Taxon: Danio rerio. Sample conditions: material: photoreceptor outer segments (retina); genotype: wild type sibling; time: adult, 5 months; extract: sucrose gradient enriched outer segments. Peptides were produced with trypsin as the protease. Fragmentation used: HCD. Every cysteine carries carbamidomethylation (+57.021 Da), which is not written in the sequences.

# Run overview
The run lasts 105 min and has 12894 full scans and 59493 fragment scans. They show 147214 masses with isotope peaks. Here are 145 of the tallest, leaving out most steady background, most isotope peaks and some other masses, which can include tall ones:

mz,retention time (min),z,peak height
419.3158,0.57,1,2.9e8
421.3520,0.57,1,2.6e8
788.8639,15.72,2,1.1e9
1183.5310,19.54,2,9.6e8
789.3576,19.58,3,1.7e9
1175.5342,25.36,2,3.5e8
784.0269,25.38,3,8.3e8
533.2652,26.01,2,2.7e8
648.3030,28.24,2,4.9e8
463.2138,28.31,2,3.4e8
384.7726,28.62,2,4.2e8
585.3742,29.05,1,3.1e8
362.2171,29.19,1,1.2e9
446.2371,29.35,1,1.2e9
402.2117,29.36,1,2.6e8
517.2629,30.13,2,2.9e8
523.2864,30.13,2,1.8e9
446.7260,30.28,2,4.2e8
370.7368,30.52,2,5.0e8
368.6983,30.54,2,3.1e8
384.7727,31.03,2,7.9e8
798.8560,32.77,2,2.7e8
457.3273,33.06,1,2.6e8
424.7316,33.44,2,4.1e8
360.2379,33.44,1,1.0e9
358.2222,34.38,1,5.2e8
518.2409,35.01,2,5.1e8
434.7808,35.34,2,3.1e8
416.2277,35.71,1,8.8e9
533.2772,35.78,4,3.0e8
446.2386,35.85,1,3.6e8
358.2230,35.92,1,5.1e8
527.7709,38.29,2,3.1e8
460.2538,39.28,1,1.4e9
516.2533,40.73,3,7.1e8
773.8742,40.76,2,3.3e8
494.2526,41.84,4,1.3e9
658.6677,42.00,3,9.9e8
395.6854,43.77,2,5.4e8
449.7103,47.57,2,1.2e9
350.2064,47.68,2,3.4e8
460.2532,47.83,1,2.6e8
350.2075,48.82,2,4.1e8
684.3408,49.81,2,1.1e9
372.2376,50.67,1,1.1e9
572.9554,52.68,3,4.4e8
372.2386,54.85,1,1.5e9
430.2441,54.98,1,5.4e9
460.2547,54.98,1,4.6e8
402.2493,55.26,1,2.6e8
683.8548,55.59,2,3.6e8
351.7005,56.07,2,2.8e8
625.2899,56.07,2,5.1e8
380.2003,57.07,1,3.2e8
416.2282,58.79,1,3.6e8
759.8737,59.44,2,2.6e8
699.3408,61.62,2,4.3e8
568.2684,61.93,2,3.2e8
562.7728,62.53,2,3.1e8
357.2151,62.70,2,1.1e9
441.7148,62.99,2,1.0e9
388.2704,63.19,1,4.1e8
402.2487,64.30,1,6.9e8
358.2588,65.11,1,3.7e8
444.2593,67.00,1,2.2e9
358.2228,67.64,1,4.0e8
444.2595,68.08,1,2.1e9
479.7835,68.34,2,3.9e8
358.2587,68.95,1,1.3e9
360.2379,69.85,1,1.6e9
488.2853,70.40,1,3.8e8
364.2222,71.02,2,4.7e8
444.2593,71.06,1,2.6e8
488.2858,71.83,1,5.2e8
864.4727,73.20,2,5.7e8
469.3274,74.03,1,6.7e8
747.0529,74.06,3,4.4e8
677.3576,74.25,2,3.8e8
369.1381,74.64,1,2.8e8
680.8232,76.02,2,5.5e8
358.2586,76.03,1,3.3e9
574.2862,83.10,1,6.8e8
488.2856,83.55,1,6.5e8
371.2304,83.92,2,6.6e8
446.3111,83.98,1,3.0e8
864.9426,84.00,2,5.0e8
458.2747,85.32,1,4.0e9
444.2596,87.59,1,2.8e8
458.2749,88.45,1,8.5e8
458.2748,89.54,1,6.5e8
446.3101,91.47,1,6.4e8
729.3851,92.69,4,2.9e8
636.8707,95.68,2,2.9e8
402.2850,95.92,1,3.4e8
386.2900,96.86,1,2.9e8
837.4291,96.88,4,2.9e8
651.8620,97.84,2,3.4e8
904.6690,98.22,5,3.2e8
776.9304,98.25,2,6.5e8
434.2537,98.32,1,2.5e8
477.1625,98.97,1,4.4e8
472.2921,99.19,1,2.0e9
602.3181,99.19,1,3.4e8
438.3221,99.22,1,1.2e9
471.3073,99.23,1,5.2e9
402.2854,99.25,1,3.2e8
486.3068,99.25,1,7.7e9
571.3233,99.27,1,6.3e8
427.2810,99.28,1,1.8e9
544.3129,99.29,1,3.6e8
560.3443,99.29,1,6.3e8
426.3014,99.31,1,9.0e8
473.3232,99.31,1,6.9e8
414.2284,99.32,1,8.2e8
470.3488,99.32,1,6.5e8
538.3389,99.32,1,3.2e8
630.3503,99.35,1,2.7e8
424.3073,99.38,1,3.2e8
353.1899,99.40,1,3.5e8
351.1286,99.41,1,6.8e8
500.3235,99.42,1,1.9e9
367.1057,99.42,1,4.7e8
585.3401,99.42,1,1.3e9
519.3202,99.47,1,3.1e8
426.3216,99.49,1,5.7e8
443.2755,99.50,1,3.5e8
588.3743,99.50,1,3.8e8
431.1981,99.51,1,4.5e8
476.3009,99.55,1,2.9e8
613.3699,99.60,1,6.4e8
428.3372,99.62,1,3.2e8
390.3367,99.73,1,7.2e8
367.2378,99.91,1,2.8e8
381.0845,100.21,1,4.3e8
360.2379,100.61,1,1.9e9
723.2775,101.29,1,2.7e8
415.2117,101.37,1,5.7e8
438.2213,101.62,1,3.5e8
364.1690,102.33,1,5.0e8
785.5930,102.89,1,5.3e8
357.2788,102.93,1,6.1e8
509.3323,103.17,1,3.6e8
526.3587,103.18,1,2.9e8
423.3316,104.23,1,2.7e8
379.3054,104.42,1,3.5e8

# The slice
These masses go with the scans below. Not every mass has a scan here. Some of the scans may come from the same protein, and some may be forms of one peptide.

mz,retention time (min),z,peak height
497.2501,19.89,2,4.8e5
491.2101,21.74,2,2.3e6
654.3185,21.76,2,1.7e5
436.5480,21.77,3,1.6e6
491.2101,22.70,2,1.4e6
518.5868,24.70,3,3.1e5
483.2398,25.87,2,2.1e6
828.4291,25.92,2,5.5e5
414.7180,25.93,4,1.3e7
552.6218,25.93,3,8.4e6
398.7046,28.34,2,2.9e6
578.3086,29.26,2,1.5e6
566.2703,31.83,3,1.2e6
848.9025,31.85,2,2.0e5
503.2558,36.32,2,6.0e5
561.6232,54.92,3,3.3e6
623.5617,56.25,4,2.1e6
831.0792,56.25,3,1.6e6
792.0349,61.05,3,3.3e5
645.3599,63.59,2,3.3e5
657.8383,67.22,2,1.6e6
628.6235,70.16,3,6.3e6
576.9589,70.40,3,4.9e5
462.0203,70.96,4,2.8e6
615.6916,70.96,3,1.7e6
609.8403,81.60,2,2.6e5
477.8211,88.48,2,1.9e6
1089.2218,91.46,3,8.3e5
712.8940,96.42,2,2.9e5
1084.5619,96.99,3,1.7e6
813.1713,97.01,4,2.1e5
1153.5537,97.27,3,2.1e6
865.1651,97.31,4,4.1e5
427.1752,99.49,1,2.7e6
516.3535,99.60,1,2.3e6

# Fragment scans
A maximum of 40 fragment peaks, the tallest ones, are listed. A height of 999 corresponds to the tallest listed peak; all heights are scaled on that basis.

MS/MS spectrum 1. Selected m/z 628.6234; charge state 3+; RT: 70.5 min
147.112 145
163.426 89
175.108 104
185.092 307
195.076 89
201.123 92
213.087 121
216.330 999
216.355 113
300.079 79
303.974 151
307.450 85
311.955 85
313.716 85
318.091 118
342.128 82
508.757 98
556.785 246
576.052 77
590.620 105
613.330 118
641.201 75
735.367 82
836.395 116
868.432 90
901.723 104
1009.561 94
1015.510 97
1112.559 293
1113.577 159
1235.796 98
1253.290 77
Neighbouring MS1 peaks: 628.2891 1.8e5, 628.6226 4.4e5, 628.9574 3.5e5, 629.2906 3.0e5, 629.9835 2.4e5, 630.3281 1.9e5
Annotated peaks:
mz,ion
147.112,y1
868.432,y7
1015.510,y8
1112.559,y9
556.785,y9²⁺
613.330,y10²⁺
836.395,y14²⁺
213.087,b2
342.128,b3
195.076,b2-H2O
641.201,b6-H2O
185.092,a2
300.079,internal DSD-H2O
318.091,internal DSD
Candidates, best first:
1) DPEDSDLPFGQHNWVK [90%]

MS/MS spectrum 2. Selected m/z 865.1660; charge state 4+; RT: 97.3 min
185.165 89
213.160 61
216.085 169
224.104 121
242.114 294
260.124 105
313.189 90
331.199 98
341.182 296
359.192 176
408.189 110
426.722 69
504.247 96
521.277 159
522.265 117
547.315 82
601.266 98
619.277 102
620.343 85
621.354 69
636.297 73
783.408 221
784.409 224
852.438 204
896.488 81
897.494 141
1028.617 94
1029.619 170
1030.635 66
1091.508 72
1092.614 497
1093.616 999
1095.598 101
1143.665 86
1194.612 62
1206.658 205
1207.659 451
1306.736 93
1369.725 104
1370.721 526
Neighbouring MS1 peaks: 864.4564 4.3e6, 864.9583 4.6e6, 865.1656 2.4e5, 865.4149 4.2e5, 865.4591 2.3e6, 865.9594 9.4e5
Annotated peaks:
mz,ion
852.438,y7
426.722,y7²⁺
1194.612,y10
213.160,b2
185.165,a2
Candidates, best first:
1) VITVEDHYYEGGLGEAVCSAIVNEPGFTFQR [60%]

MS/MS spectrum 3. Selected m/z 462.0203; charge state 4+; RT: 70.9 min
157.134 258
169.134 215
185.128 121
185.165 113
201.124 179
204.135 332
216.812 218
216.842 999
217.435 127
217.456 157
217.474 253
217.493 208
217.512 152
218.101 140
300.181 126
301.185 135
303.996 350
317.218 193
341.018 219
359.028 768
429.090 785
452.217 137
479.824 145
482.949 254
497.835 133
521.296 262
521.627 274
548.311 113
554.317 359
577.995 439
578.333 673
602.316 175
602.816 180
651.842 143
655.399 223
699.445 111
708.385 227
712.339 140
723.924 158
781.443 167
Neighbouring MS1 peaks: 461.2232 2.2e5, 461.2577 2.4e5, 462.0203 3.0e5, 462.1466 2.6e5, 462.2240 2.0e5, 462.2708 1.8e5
Annotated peaks:
mz,ion
204.135,y2
317.218,y3
655.399,y12²⁺
723.924,y13²⁺
482.949,y13³⁺
781.443,y14²⁺
521.296,y14³⁺
554.317,y15³⁺
577.995,y16³⁺
185.128,b2
602.316,b11²⁺
708.385,b13²⁺
157.134,a2
521.627,y14³⁺ isotope
578.333,y16³⁺ isotope
602.816,b11²⁺ isotope
Candidates, best first:
1) LAVDHEAVRPDLVILGK [99%]

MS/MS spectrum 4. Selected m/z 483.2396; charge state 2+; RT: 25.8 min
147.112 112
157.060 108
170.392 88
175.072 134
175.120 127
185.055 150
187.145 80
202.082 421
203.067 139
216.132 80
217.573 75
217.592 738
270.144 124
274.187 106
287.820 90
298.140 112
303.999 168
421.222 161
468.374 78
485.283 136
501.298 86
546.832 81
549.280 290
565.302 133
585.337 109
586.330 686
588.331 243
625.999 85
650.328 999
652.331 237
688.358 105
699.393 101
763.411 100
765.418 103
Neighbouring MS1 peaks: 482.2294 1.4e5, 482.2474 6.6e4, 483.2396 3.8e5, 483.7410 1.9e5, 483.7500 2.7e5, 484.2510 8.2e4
Annotated peaks:
mz,ion
175.120,y1
274.187,y2
421.222,y3
549.280,y4
650.328,y5
763.411,y6
203.067,b2
485.283,y4-CH4SO
586.330,y5-CH4SO
185.055,b2-H2O
298.140,b3-H2O
175.072,a2
Candidates, best first:
1) DSITQM[Oxidation]VR [99%]

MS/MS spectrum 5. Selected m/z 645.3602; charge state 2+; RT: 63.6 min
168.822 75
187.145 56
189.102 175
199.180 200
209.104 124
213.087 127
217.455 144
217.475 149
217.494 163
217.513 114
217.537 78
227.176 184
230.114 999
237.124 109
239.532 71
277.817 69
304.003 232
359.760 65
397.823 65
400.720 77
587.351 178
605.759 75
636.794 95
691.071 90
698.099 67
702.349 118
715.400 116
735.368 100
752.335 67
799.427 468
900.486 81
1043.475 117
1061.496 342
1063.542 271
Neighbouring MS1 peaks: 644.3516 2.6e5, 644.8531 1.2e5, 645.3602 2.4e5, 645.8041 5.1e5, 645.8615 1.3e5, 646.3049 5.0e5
Annotated peaks:
mz,ion
587.351,y5
799.427,y7
900.486,y8
1063.542,y9
227.176,b2
199.180,a2
Candidates, best first:
1) LLYTPDTPITR [85%]

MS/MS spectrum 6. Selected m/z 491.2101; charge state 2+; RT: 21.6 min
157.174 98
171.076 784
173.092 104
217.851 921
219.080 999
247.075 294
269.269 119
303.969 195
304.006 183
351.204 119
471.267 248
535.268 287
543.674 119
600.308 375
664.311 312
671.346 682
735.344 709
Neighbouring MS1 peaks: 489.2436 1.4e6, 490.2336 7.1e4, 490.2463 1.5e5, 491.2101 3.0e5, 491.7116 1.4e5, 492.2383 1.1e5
Annotated peaks:
mz,ion
535.268,y4
664.311,y5
735.344,y6
247.075,b2
471.267,y4-CH4SO
600.308,y5-CH4SO
671.346,y6-CH4SO
219.080,a2
Candidates, best first:
1) DMAENVM[Oxidation]R [90%]

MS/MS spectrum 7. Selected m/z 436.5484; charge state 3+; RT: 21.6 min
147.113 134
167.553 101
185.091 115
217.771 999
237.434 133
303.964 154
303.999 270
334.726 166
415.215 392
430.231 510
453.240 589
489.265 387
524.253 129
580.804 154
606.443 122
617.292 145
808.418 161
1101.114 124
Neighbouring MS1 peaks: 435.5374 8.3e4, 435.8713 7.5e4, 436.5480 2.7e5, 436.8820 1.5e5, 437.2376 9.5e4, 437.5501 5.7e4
Annotated peaks:
mz,ion
147.113,y1
430.231,y4
808.418,y7
453.240,y8²⁺
580.804,y11²⁺
415.215,prec-CH4SO³⁺
Candidates, best first:
1) M[Oxidation]PSAPSYKPGEK [90%]

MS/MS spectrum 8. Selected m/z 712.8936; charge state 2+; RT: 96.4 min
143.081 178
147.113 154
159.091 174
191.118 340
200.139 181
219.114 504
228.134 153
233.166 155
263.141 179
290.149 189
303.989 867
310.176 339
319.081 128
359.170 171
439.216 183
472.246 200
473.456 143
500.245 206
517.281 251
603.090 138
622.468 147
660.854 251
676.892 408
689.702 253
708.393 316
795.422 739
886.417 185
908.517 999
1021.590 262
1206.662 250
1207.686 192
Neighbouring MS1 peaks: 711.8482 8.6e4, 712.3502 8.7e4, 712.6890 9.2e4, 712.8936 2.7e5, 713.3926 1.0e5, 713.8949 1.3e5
Annotated peaks:
mz,ion
147.113,y1
310.176,y2
439.216,y3
708.393,y6
795.422,y7
908.517,y8
1021.590,y9
1206.662,y11
219.114,b2
290.149,b3
517.281,b5
500.245,b5-NH3
191.118,a2
143.081,internal AA
200.139,internal NL-CO
228.134,internal NL
Candidates, best first:
1) FAANLISGVLEYK [99%]

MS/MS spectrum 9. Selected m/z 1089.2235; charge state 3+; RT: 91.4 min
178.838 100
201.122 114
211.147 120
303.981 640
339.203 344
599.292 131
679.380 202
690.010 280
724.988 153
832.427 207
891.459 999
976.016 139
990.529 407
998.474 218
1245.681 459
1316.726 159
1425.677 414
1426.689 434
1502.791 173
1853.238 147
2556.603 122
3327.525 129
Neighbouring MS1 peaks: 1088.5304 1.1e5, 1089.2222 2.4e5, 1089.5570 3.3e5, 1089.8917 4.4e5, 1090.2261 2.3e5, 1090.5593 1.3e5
Annotated peaks:
mz,ion
679.380,y6
891.459,y8
990.529,y9
1245.681,y12
1316.726,y13
1502.791,y15
832.427,b8
599.292,b11²⁺
1425.677,b13
211.147,internal PI
339.203,internal PIQ
1426.689,b13 isotope
Candidates, best first:
1) ALQDPHVAAFM[Oxidation]VEPIQGEAGVVVPDAGYLQK [90%]

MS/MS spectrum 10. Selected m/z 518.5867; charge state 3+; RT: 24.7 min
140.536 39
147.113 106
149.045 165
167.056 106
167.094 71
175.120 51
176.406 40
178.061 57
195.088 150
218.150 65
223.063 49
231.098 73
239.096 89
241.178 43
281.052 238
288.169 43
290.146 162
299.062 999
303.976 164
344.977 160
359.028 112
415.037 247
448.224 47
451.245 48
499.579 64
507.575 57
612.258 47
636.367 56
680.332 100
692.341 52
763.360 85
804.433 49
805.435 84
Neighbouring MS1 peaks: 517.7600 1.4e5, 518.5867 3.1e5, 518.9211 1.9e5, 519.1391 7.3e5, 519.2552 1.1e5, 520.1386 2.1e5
Annotated peaks:
mz,ion
147.113,y1
218.150,y2
636.367,y6
451.245,y8²⁺
680.332,y13²⁺
499.579,y14³⁺
195.088,b2
612.258,b12²⁺
167.094,a2
Candidates, best first:
1) GHDAGSQHQFTGIAK [90%]

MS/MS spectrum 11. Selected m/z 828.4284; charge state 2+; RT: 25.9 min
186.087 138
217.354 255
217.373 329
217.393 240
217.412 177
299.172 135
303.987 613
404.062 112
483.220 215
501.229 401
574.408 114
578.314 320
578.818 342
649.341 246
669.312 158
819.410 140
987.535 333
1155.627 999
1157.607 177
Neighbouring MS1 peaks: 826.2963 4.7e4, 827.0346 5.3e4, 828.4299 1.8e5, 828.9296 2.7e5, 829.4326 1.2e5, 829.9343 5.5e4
Annotated peaks:
mz,ion
649.341,y5
987.535,y8
1155.627,y10
578.314,y10²⁺
299.172,b3
501.229,b5
669.312,b7
483.220,b5-H2O
819.410,prec-H2O²⁺
186.087,internal GQ
578.818,y10²⁺ isotope
Candidates, best first:
1) LGQSDPAPLQHHVEK [90%]

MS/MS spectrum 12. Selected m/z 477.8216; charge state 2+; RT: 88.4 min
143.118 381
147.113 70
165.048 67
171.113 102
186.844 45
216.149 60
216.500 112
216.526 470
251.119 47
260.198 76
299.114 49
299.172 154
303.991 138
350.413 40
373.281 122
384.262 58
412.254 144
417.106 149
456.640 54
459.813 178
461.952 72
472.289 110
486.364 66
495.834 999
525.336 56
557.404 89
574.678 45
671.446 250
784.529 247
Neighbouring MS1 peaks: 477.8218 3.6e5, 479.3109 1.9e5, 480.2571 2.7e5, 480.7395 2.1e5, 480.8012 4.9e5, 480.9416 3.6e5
Annotated peaks:
mz,ion
147.113,y1
260.198,y2
373.281,y3
486.364,y4
557.404,y5
671.446,y6
784.529,y7
171.113,b2
143.118,a2
299.172,internal LNA
412.254,internal LLNA
Candidates, best first:
1) GLLNAIIIK [99%]

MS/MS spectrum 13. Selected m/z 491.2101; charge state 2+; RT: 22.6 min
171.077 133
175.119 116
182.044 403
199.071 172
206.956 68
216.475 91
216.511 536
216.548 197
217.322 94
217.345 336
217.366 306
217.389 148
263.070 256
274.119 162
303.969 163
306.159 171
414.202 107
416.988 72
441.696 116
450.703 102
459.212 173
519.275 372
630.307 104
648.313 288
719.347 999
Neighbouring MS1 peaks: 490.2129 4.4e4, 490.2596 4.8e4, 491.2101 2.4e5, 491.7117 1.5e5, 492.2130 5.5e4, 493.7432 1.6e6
Annotated peaks:
mz,ion
175.119,y1
306.159,y2
519.275,y4
648.313,y5
719.347,y6
263.070,b2
630.307,y5-H2O
199.071,b2-CH4SO
459.212,prec-CH4SO²⁺
Candidates, best first:
1) DM[Oxidation]AENVMR [99%]

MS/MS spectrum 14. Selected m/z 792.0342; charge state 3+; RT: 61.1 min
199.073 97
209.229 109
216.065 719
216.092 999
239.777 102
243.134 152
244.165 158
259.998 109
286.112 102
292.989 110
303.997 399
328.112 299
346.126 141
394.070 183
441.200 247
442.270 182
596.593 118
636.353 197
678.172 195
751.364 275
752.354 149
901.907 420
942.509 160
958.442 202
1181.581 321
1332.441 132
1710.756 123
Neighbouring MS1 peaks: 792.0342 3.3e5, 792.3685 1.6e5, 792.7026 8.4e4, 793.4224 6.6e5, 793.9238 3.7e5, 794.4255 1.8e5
Annotated peaks:
mz,ion
244.165,y2
442.270,y4
636.353,y6
1181.581,y11
901.907,y16²⁺
958.442,y17²⁺
346.126,b3
199.073,b2-H2O
328.112,b3-H2O
441.200,b4-H2O
Candidates, best first:
1) ESELLSM[Oxidation]CQVDSTLEGHPTPK [90%]

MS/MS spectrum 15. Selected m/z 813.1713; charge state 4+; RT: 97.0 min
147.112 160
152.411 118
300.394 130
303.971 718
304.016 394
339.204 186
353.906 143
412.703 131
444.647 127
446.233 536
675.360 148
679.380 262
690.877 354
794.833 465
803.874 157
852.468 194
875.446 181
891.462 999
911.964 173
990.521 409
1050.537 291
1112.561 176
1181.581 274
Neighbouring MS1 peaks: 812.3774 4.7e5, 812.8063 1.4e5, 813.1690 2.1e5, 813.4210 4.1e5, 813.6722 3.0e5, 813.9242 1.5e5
Against scan 9, this peptide measures about 15.99 Da lighter. Shared peaks include scan 9's y6, y8 and y9.
Annotated peaks:
mz,ion
147.112,y1
679.380,y6
891.462,y8
446.233,y8²⁺
990.521,y9
1050.537,b10
1181.581,b11
339.204,internal PIQ
Candidates, best first:
1) ALQDPHVAAFMVEPIQGEAGVVVPDAGYLQK [60%]

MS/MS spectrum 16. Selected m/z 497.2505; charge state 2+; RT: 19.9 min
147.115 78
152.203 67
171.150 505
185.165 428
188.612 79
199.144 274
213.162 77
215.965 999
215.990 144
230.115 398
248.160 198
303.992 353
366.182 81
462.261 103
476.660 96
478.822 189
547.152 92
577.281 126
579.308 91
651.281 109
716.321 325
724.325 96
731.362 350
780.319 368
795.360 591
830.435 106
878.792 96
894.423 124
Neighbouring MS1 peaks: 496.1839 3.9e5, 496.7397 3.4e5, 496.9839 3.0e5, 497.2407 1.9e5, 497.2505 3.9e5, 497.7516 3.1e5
Annotated peaks:
mz,ion
147.115,y1
248.160,y2
462.261,y4
577.281,y5
724.325,y6
795.360,y7
894.423,y8
199.144,b2
731.362,y7-CH4SO
171.150,a2
Candidates, best first:
1) VVAM[Oxidation]DVDTK [99%]

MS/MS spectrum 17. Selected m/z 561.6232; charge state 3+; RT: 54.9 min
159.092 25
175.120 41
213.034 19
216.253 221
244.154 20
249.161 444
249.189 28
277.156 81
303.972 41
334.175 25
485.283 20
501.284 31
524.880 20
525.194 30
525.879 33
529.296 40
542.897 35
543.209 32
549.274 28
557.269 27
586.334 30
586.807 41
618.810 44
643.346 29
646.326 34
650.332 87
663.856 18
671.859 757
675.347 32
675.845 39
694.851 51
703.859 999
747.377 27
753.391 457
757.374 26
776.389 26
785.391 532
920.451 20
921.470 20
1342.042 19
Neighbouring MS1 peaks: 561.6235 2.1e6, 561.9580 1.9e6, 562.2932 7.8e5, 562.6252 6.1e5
Compared with scan 4, this peptide measures about 717.38 Da heavier. The peaks in common include scan 4's y1 and y5. Shifted by that mass: scan 4's b2 to 920.451 (b8 here).
Annotated peaks:
mz,ion
175.120,y1
650.332,y5
618.810,y10²⁺
675.347,y11²⁺
703.859,y12²⁺
785.391,y13²⁺
277.156,b2
334.175,b3
920.451,b8
485.283,y4-CH4SO
586.334,y5-CH4SO
586.807,y10-CH4SO²⁺
643.346,y11-CH4SO²⁺
671.859,y12-CH4SO²⁺
694.851,y12-H2O²⁺
753.391,y13-CH4SO²⁺
776.389,y13-H2O²⁺
249.161,a2
675.845,y11²⁺ isotope
Candidates, best first:
1) IYGIDRDSITQM[Oxidation]VR [99%]

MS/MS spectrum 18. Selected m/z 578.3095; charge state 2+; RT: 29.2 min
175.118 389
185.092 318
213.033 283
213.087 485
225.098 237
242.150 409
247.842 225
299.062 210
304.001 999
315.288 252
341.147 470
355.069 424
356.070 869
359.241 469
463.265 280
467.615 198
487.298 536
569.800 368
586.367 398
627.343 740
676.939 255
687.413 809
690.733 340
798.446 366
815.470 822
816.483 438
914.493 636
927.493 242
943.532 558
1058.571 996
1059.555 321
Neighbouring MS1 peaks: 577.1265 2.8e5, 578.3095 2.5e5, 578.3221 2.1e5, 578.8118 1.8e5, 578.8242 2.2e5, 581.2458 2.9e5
Annotated peaks:
mz,ion
175.118,y1
359.241,y3
487.298,y4
586.367,y5
687.413,y6
815.470,y7
943.532,y8
1058.571,y9
213.087,b2
341.147,b3
798.446,y7-NH3
463.265,y8-H2O²⁺
185.092,a2
569.800,prec-NH3²⁺
Candidates, best first:
1) PDQQTVQALR [99%]

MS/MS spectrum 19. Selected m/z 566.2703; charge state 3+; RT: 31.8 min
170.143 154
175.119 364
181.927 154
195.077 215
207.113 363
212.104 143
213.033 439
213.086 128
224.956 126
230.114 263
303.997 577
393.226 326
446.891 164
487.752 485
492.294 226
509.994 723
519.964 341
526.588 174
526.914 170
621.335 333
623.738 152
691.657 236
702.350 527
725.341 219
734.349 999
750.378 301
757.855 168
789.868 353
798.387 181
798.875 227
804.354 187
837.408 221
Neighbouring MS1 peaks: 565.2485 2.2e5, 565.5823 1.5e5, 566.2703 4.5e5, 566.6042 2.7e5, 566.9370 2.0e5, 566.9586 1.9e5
Annotated peaks:
mz,ion
175.119,y1
393.226,y3
492.294,y4
621.335,y5
750.378,y6
837.408,y7
446.891,y11³⁺
734.349,y12²⁺
230.114,b2
702.350,y12-CH4SO²⁺
725.341,y12-H2O²⁺
789.868,y13-NH3²⁺
212.104,b2-H2O
213.086,b2-NH3
Candidates, best first:
1) TQERPM[Oxidation]TSEEVFAR [99%]

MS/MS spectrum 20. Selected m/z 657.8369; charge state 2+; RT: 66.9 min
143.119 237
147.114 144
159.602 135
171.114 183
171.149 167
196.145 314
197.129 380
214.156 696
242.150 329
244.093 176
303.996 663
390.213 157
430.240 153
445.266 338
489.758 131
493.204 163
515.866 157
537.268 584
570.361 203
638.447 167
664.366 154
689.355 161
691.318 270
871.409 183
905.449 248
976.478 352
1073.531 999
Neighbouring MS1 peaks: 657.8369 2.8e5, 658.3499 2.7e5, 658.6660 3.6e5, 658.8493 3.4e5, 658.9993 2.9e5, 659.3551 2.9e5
Annotated peaks:
mz,ion
147.114,y1
390.213,y3
689.355,y6
905.449,y8
976.478,y9
1073.531,y10
537.268,y10²⁺
242.150,b2
214.156,a2
Candidates, best first:
1) QLPASELDAWGK [99%]

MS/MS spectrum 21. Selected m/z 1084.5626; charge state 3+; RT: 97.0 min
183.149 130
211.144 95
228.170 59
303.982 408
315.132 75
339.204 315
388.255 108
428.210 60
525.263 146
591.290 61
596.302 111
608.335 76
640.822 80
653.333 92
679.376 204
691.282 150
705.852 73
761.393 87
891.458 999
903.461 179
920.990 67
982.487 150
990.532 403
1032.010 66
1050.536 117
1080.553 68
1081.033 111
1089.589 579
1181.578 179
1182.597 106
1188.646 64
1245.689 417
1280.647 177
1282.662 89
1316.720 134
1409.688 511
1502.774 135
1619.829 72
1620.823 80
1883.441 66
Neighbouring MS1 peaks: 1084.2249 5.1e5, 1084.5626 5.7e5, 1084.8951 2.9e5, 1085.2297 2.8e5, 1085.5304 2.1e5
Annotated peaks:
mz,ion
388.255,y3
608.335,y5
679.376,y6
891.458,y8
990.532,y9
1089.589,y10
1188.646,y11
1245.689,y12
1316.720,y13
1502.774,y15
920.990,y18²⁺
428.210,b4
525.263,b5
761.393,b7
903.461,b9
1050.536,b10
1181.578,b11
591.290,b11²⁺
1280.647,b12
640.822,b12²⁺
1409.688,b13
1619.829,b15
1081.033,b21²⁺
183.149,internal PI-CO
211.144,internal PI
315.132,internal QGE
339.204,internal PIQ
596.302,internal PIQGEA
1620.823,b15 isotope
Candidates, best first:
1) ALQDPHVAAFMVEPIQGEAGVVVPDAGYLQK selected as M+2 [99%]

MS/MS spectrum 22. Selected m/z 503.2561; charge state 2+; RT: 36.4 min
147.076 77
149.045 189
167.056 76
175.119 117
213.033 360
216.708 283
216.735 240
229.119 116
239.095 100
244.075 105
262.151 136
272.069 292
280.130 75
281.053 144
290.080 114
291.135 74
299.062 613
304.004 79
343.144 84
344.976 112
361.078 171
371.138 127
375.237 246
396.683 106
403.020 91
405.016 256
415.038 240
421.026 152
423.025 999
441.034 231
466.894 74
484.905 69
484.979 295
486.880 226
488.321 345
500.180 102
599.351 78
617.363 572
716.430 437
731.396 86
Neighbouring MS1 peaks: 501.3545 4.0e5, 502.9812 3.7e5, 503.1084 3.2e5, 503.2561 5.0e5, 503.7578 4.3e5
Annotated peaks:
mz,ion
175.119,y1
262.151,y2
375.237,y3
488.321,y4
617.363,y5
716.430,y6
290.080,b2
599.351,y5-H2O
272.069,b2-H2O
371.138,b3-H2O
500.180,b4-H2O
Candidates, best first:
1) ECVEIISR [99%]

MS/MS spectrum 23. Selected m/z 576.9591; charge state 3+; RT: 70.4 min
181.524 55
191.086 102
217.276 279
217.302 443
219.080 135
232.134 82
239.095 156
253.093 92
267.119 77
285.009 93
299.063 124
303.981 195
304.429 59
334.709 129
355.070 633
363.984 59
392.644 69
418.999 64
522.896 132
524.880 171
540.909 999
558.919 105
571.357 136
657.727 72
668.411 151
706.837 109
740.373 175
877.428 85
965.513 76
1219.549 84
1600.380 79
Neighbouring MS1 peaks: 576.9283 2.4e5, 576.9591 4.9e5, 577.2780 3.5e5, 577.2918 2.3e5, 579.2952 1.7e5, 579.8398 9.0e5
Annotated peaks:
mz,ion
571.357,y5
668.411,y6
334.709,y6²⁺
965.513,y9-H2O
267.119,a2
Candidates, best first:
1) MYPASPVEDAPPVSLR [60%]

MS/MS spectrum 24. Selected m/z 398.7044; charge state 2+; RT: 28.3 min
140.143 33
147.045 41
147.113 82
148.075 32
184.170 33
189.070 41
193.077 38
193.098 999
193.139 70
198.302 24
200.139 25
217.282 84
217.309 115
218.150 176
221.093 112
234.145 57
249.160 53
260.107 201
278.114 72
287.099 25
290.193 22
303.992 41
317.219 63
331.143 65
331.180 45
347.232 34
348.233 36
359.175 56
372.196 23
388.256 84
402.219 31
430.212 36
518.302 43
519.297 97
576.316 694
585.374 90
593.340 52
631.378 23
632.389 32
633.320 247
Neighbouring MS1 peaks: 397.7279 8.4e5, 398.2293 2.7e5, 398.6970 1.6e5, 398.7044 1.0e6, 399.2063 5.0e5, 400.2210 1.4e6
Annotated peaks:
mz,ion
147.113,y1
218.150,y2
317.219,y3
388.256,y4
519.297,y5
576.316,y6
221.093,b2
278.114,b3
200.139,y2-H2O
193.098,a2
189.070,internal GM
260.107,internal GMA
359.175,internal GMAV
Candidates, best first:
1) GYGMAVAK [99%]

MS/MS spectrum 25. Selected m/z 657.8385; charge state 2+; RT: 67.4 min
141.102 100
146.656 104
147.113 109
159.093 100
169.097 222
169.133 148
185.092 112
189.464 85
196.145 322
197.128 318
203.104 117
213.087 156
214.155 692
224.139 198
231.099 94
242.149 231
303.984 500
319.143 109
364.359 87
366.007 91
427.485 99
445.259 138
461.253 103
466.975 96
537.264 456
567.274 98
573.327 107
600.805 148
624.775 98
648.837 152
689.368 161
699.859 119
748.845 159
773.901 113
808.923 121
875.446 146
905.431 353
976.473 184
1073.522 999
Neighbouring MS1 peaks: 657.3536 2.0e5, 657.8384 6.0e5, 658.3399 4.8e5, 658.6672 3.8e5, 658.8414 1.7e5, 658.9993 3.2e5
The same precursor as scan 20. Recurring here: scan 20's b2, y1, y6, y8, y9, y10 and y10²⁺.
Annotated peaks:
mz,ion
147.113,y1
461.253,y4
689.368,y6
905.431,y8
976.473,y9
1073.522,y10
537.264,y10²⁺
242.149,b2
224.139,b2-H2O
214.155,a2
648.837,prec-H2O²⁺
141.102,internal PA-CO
169.097,internal PA
159.093,Imm-W
Candidates, best first:
1) QLPASELDAWGK [99%]

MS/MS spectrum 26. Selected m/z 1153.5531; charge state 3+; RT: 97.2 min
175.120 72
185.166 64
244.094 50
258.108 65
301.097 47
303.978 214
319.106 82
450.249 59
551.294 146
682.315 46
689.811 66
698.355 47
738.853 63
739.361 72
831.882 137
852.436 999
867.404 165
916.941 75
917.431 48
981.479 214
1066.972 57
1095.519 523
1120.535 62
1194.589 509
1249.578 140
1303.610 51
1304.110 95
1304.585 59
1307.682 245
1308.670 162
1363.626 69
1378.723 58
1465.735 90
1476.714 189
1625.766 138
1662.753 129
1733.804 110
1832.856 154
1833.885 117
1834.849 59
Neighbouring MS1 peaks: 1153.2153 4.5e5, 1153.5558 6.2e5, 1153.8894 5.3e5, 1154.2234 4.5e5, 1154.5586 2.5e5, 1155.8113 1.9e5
Annotated peaks:
mz,ion
175.120,y1
450.249,y3
551.294,y4
698.355,y5
852.436,y7
981.479,y8
1095.519,y9
1194.589,y10
1307.682,y11
1378.723,y12
1465.735,y13
1625.766,y14
1120.535,b9
1249.578,b10
1363.626,b12
682.315,b12²⁺
1476.714,b13
738.853,b13²⁺
1662.753,b15
831.882,b15²⁺
1733.804,b16
867.404,b16²⁺
1832.856,b17
916.941,b17²⁺
1303.610,b24²⁺
1066.972,b20-H2O²⁺
185.166,a2
244.094,internal NE
258.108,internal GEA
301.097,internal CSA-H2O
319.106,internal CSA
739.361,b13²⁺ isotope
1304.110,b24²⁺ isotope
Candidates, best first:
1) VITVEDHYYEGGLGEAVCSAIVNEPGFTFQR selected as M+1 [99%]

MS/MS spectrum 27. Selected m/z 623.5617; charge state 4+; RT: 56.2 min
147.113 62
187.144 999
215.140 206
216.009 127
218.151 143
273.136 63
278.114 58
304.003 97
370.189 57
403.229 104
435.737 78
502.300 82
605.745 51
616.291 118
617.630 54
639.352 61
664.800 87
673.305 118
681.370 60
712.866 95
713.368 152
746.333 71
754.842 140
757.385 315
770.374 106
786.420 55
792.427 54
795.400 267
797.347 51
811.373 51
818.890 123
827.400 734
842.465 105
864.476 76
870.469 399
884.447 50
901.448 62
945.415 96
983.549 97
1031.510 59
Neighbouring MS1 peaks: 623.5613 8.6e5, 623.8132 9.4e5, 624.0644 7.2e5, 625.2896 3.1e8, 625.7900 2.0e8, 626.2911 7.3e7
Annotated peaks:
mz,ion
147.113,y1
218.151,y2
403.229,y4
502.300,y5
639.352,y6
786.420,y7
901.448,y8
616.291,y11²⁺
673.305,y12²⁺
754.842,y13²⁺
811.373,y14²⁺
757.385,b7
870.469,b8
435.737,b8²⁺
983.549,b9
664.800,y12-NH3²⁺
746.333,y13-NH3²⁺
370.189,b7-H2O²⁺
Candidates, best first:
1) TTRPETAIIYNSNEDFHVGQAK [99%]

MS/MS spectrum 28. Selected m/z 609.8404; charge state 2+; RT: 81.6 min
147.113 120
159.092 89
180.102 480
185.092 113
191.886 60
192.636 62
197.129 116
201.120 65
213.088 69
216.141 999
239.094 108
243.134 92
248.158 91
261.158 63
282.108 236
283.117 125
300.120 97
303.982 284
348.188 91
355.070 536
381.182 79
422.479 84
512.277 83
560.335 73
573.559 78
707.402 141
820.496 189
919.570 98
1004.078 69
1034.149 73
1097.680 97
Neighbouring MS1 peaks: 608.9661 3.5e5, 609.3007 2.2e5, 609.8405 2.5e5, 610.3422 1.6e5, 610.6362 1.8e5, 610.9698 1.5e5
Annotated peaks:
mz,ion
147.113,y1
261.158,y2
348.188,y3
560.335,y5
707.402,y6
820.496,y7
919.570,y8
213.088,b2
300.120,b3
512.277,b5
282.108,b3-H2O
381.182,b4-H2O
185.092,a2
Candidates, best first:
1) DPSVLFIVSNK [99%]

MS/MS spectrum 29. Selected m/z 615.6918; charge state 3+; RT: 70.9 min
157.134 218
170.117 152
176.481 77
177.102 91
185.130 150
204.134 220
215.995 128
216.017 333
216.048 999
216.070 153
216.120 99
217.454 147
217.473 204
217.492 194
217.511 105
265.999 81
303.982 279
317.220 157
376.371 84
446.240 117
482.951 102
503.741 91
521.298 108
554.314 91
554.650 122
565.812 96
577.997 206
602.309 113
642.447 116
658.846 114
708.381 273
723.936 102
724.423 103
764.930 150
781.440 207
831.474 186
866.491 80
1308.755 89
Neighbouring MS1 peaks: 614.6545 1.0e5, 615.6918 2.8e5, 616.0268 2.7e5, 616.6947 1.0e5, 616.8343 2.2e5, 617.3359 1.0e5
The same neutral mass as scan 3, in a different charge state and at about the same time. Recurring here: scan 3's b13²⁺, y2, y3, y13²⁺, y14²⁺, y14³⁺, y15³⁺ and y16³⁺.
Annotated peaks:
mz,ion
204.134,y2
317.220,y3
642.447,y6
723.936,y13²⁺
781.440,y14²⁺
521.298,y14³⁺
554.314,y15³⁺
866.491,y16²⁺
577.997,y16³⁺
185.130,b2
602.309,b11²⁺
658.846,b12²⁺
708.381,b13²⁺
764.930,b14²⁺
157.134,a2
554.650,y15³⁺ isotope
Candidates, best first:
1) LAVDHEAVRPDLVILGK [99%]

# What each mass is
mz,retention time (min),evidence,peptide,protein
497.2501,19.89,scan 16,VVAM[Oxidation]DVDTK,tkta
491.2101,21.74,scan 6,DMAENVM[Oxidation]R,tkta
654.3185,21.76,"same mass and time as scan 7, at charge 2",M[Oxidation]PSAPSYKPGEK,tkta
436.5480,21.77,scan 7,M[Oxidation]PSAPSYKPGEK,tkta
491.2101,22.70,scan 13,DM[Oxidation]AENVMR,tkta
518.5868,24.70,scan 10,GHDAGSQHQFTGIAK,pkd2l1
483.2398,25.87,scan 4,DSITQM[Oxidation]VR,tkta
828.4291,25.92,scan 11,LGQSDPAPLQHHVEK,tkta
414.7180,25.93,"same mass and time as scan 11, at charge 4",LGQSDPAPLQHHVEK,tkta
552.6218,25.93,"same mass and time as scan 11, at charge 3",LGQSDPAPLQHHVEK,tkta
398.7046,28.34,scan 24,GYGMAVAK,tkta
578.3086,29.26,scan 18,PDQQTVQALR,tkta
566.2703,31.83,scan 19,TQERPM[Oxidation]TSEEVFAR,oat
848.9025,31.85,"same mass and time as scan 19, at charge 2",TQERPM[Oxidation]TSEEVFAR,oat
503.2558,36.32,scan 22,ECVEIISR,oat
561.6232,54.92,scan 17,IYGIDRDSITQM[Oxidation]VR,tkta
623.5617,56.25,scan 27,TTRPETAIIYNSNEDFHVGQAK,tkta
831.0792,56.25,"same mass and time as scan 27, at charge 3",TTRPETAIIYNSNEDFHVGQAK,tkta
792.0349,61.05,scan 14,ESELLSM[Oxidation]CQVDSTLEGHPTPK,tkta
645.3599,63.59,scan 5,LLYTPDTPITR,abca7
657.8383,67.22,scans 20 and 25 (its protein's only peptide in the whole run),QLPASELDAWGK,chchd6a (rests on one peptide)
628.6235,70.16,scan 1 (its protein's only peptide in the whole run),DPEDSDLPFGQHNWVK,kcnv2a (rests on one peptide)
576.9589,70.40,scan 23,MYPASPVEDAPPVSLR (uncertain),"tkta, if the peptide is right"
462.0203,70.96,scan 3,LAVDHEAVRPDLVILGK,oat
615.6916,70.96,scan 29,LAVDHEAVRPDLVILGK,oat
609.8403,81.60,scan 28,DPSVLFIVSNK,abca7
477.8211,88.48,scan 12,GLLNAIIIK,oat
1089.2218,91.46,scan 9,ALQDPHVAAFM[Oxidation]VEPIQGEAGVVVPDAGYLQK,oat
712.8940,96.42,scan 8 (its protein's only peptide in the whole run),FAANLISGVLEYK,chat (rests on one peptide)
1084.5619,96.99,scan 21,ALQDPHVAAFMVEPIQGEAGVVVPDAGYLQK selected as M+2,oat
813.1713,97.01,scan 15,ALQDPHVAAFMVEPIQGEAGVVVPDAGYLQK (uncertain),"oat, if the peptide is right"
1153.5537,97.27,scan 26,VITVEDHYYEGGLGEAVCSAIVNEPGFTFQR selected as M+1,tkta
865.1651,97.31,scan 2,VITVEDHYYEGGLGEAVCSAIVNEPGFTFQR (uncertain),"tkta, if the peptide is right"
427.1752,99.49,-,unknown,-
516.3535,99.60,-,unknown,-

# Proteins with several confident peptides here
- Scans 3, 9, 12, 19, 21, 22 and 29: 5 peptides of Ornithine aminotransferase, mitochondrial isoform X1 (oat, A0AC58GW67). These scans cover residues 38-51, 223-253, 281-297, 380-388 and 432-439 of its 444 residues. Scan 15 may belong here too.
- Scans 4, 6, 7, 11, 13, 14, 16, 17, 18, 24, 26 and 27: 11 peptides of Transketolase (tkta, E7F8S4). These scans cover residues 7-16, 94-114, 187-201, 265-272, 304-315, 321-328, 336-344, 473-494, 557-587 and 605-618 of its 628 residues. Scans 2 and 23 may belong here too.
- Scans 5 and 28: 2 peptides of P-type phospholipid transporter (abca7, A0A8M3B3V5). These scans cover residues 391-401 and 2312-2322 of its 2328 residues.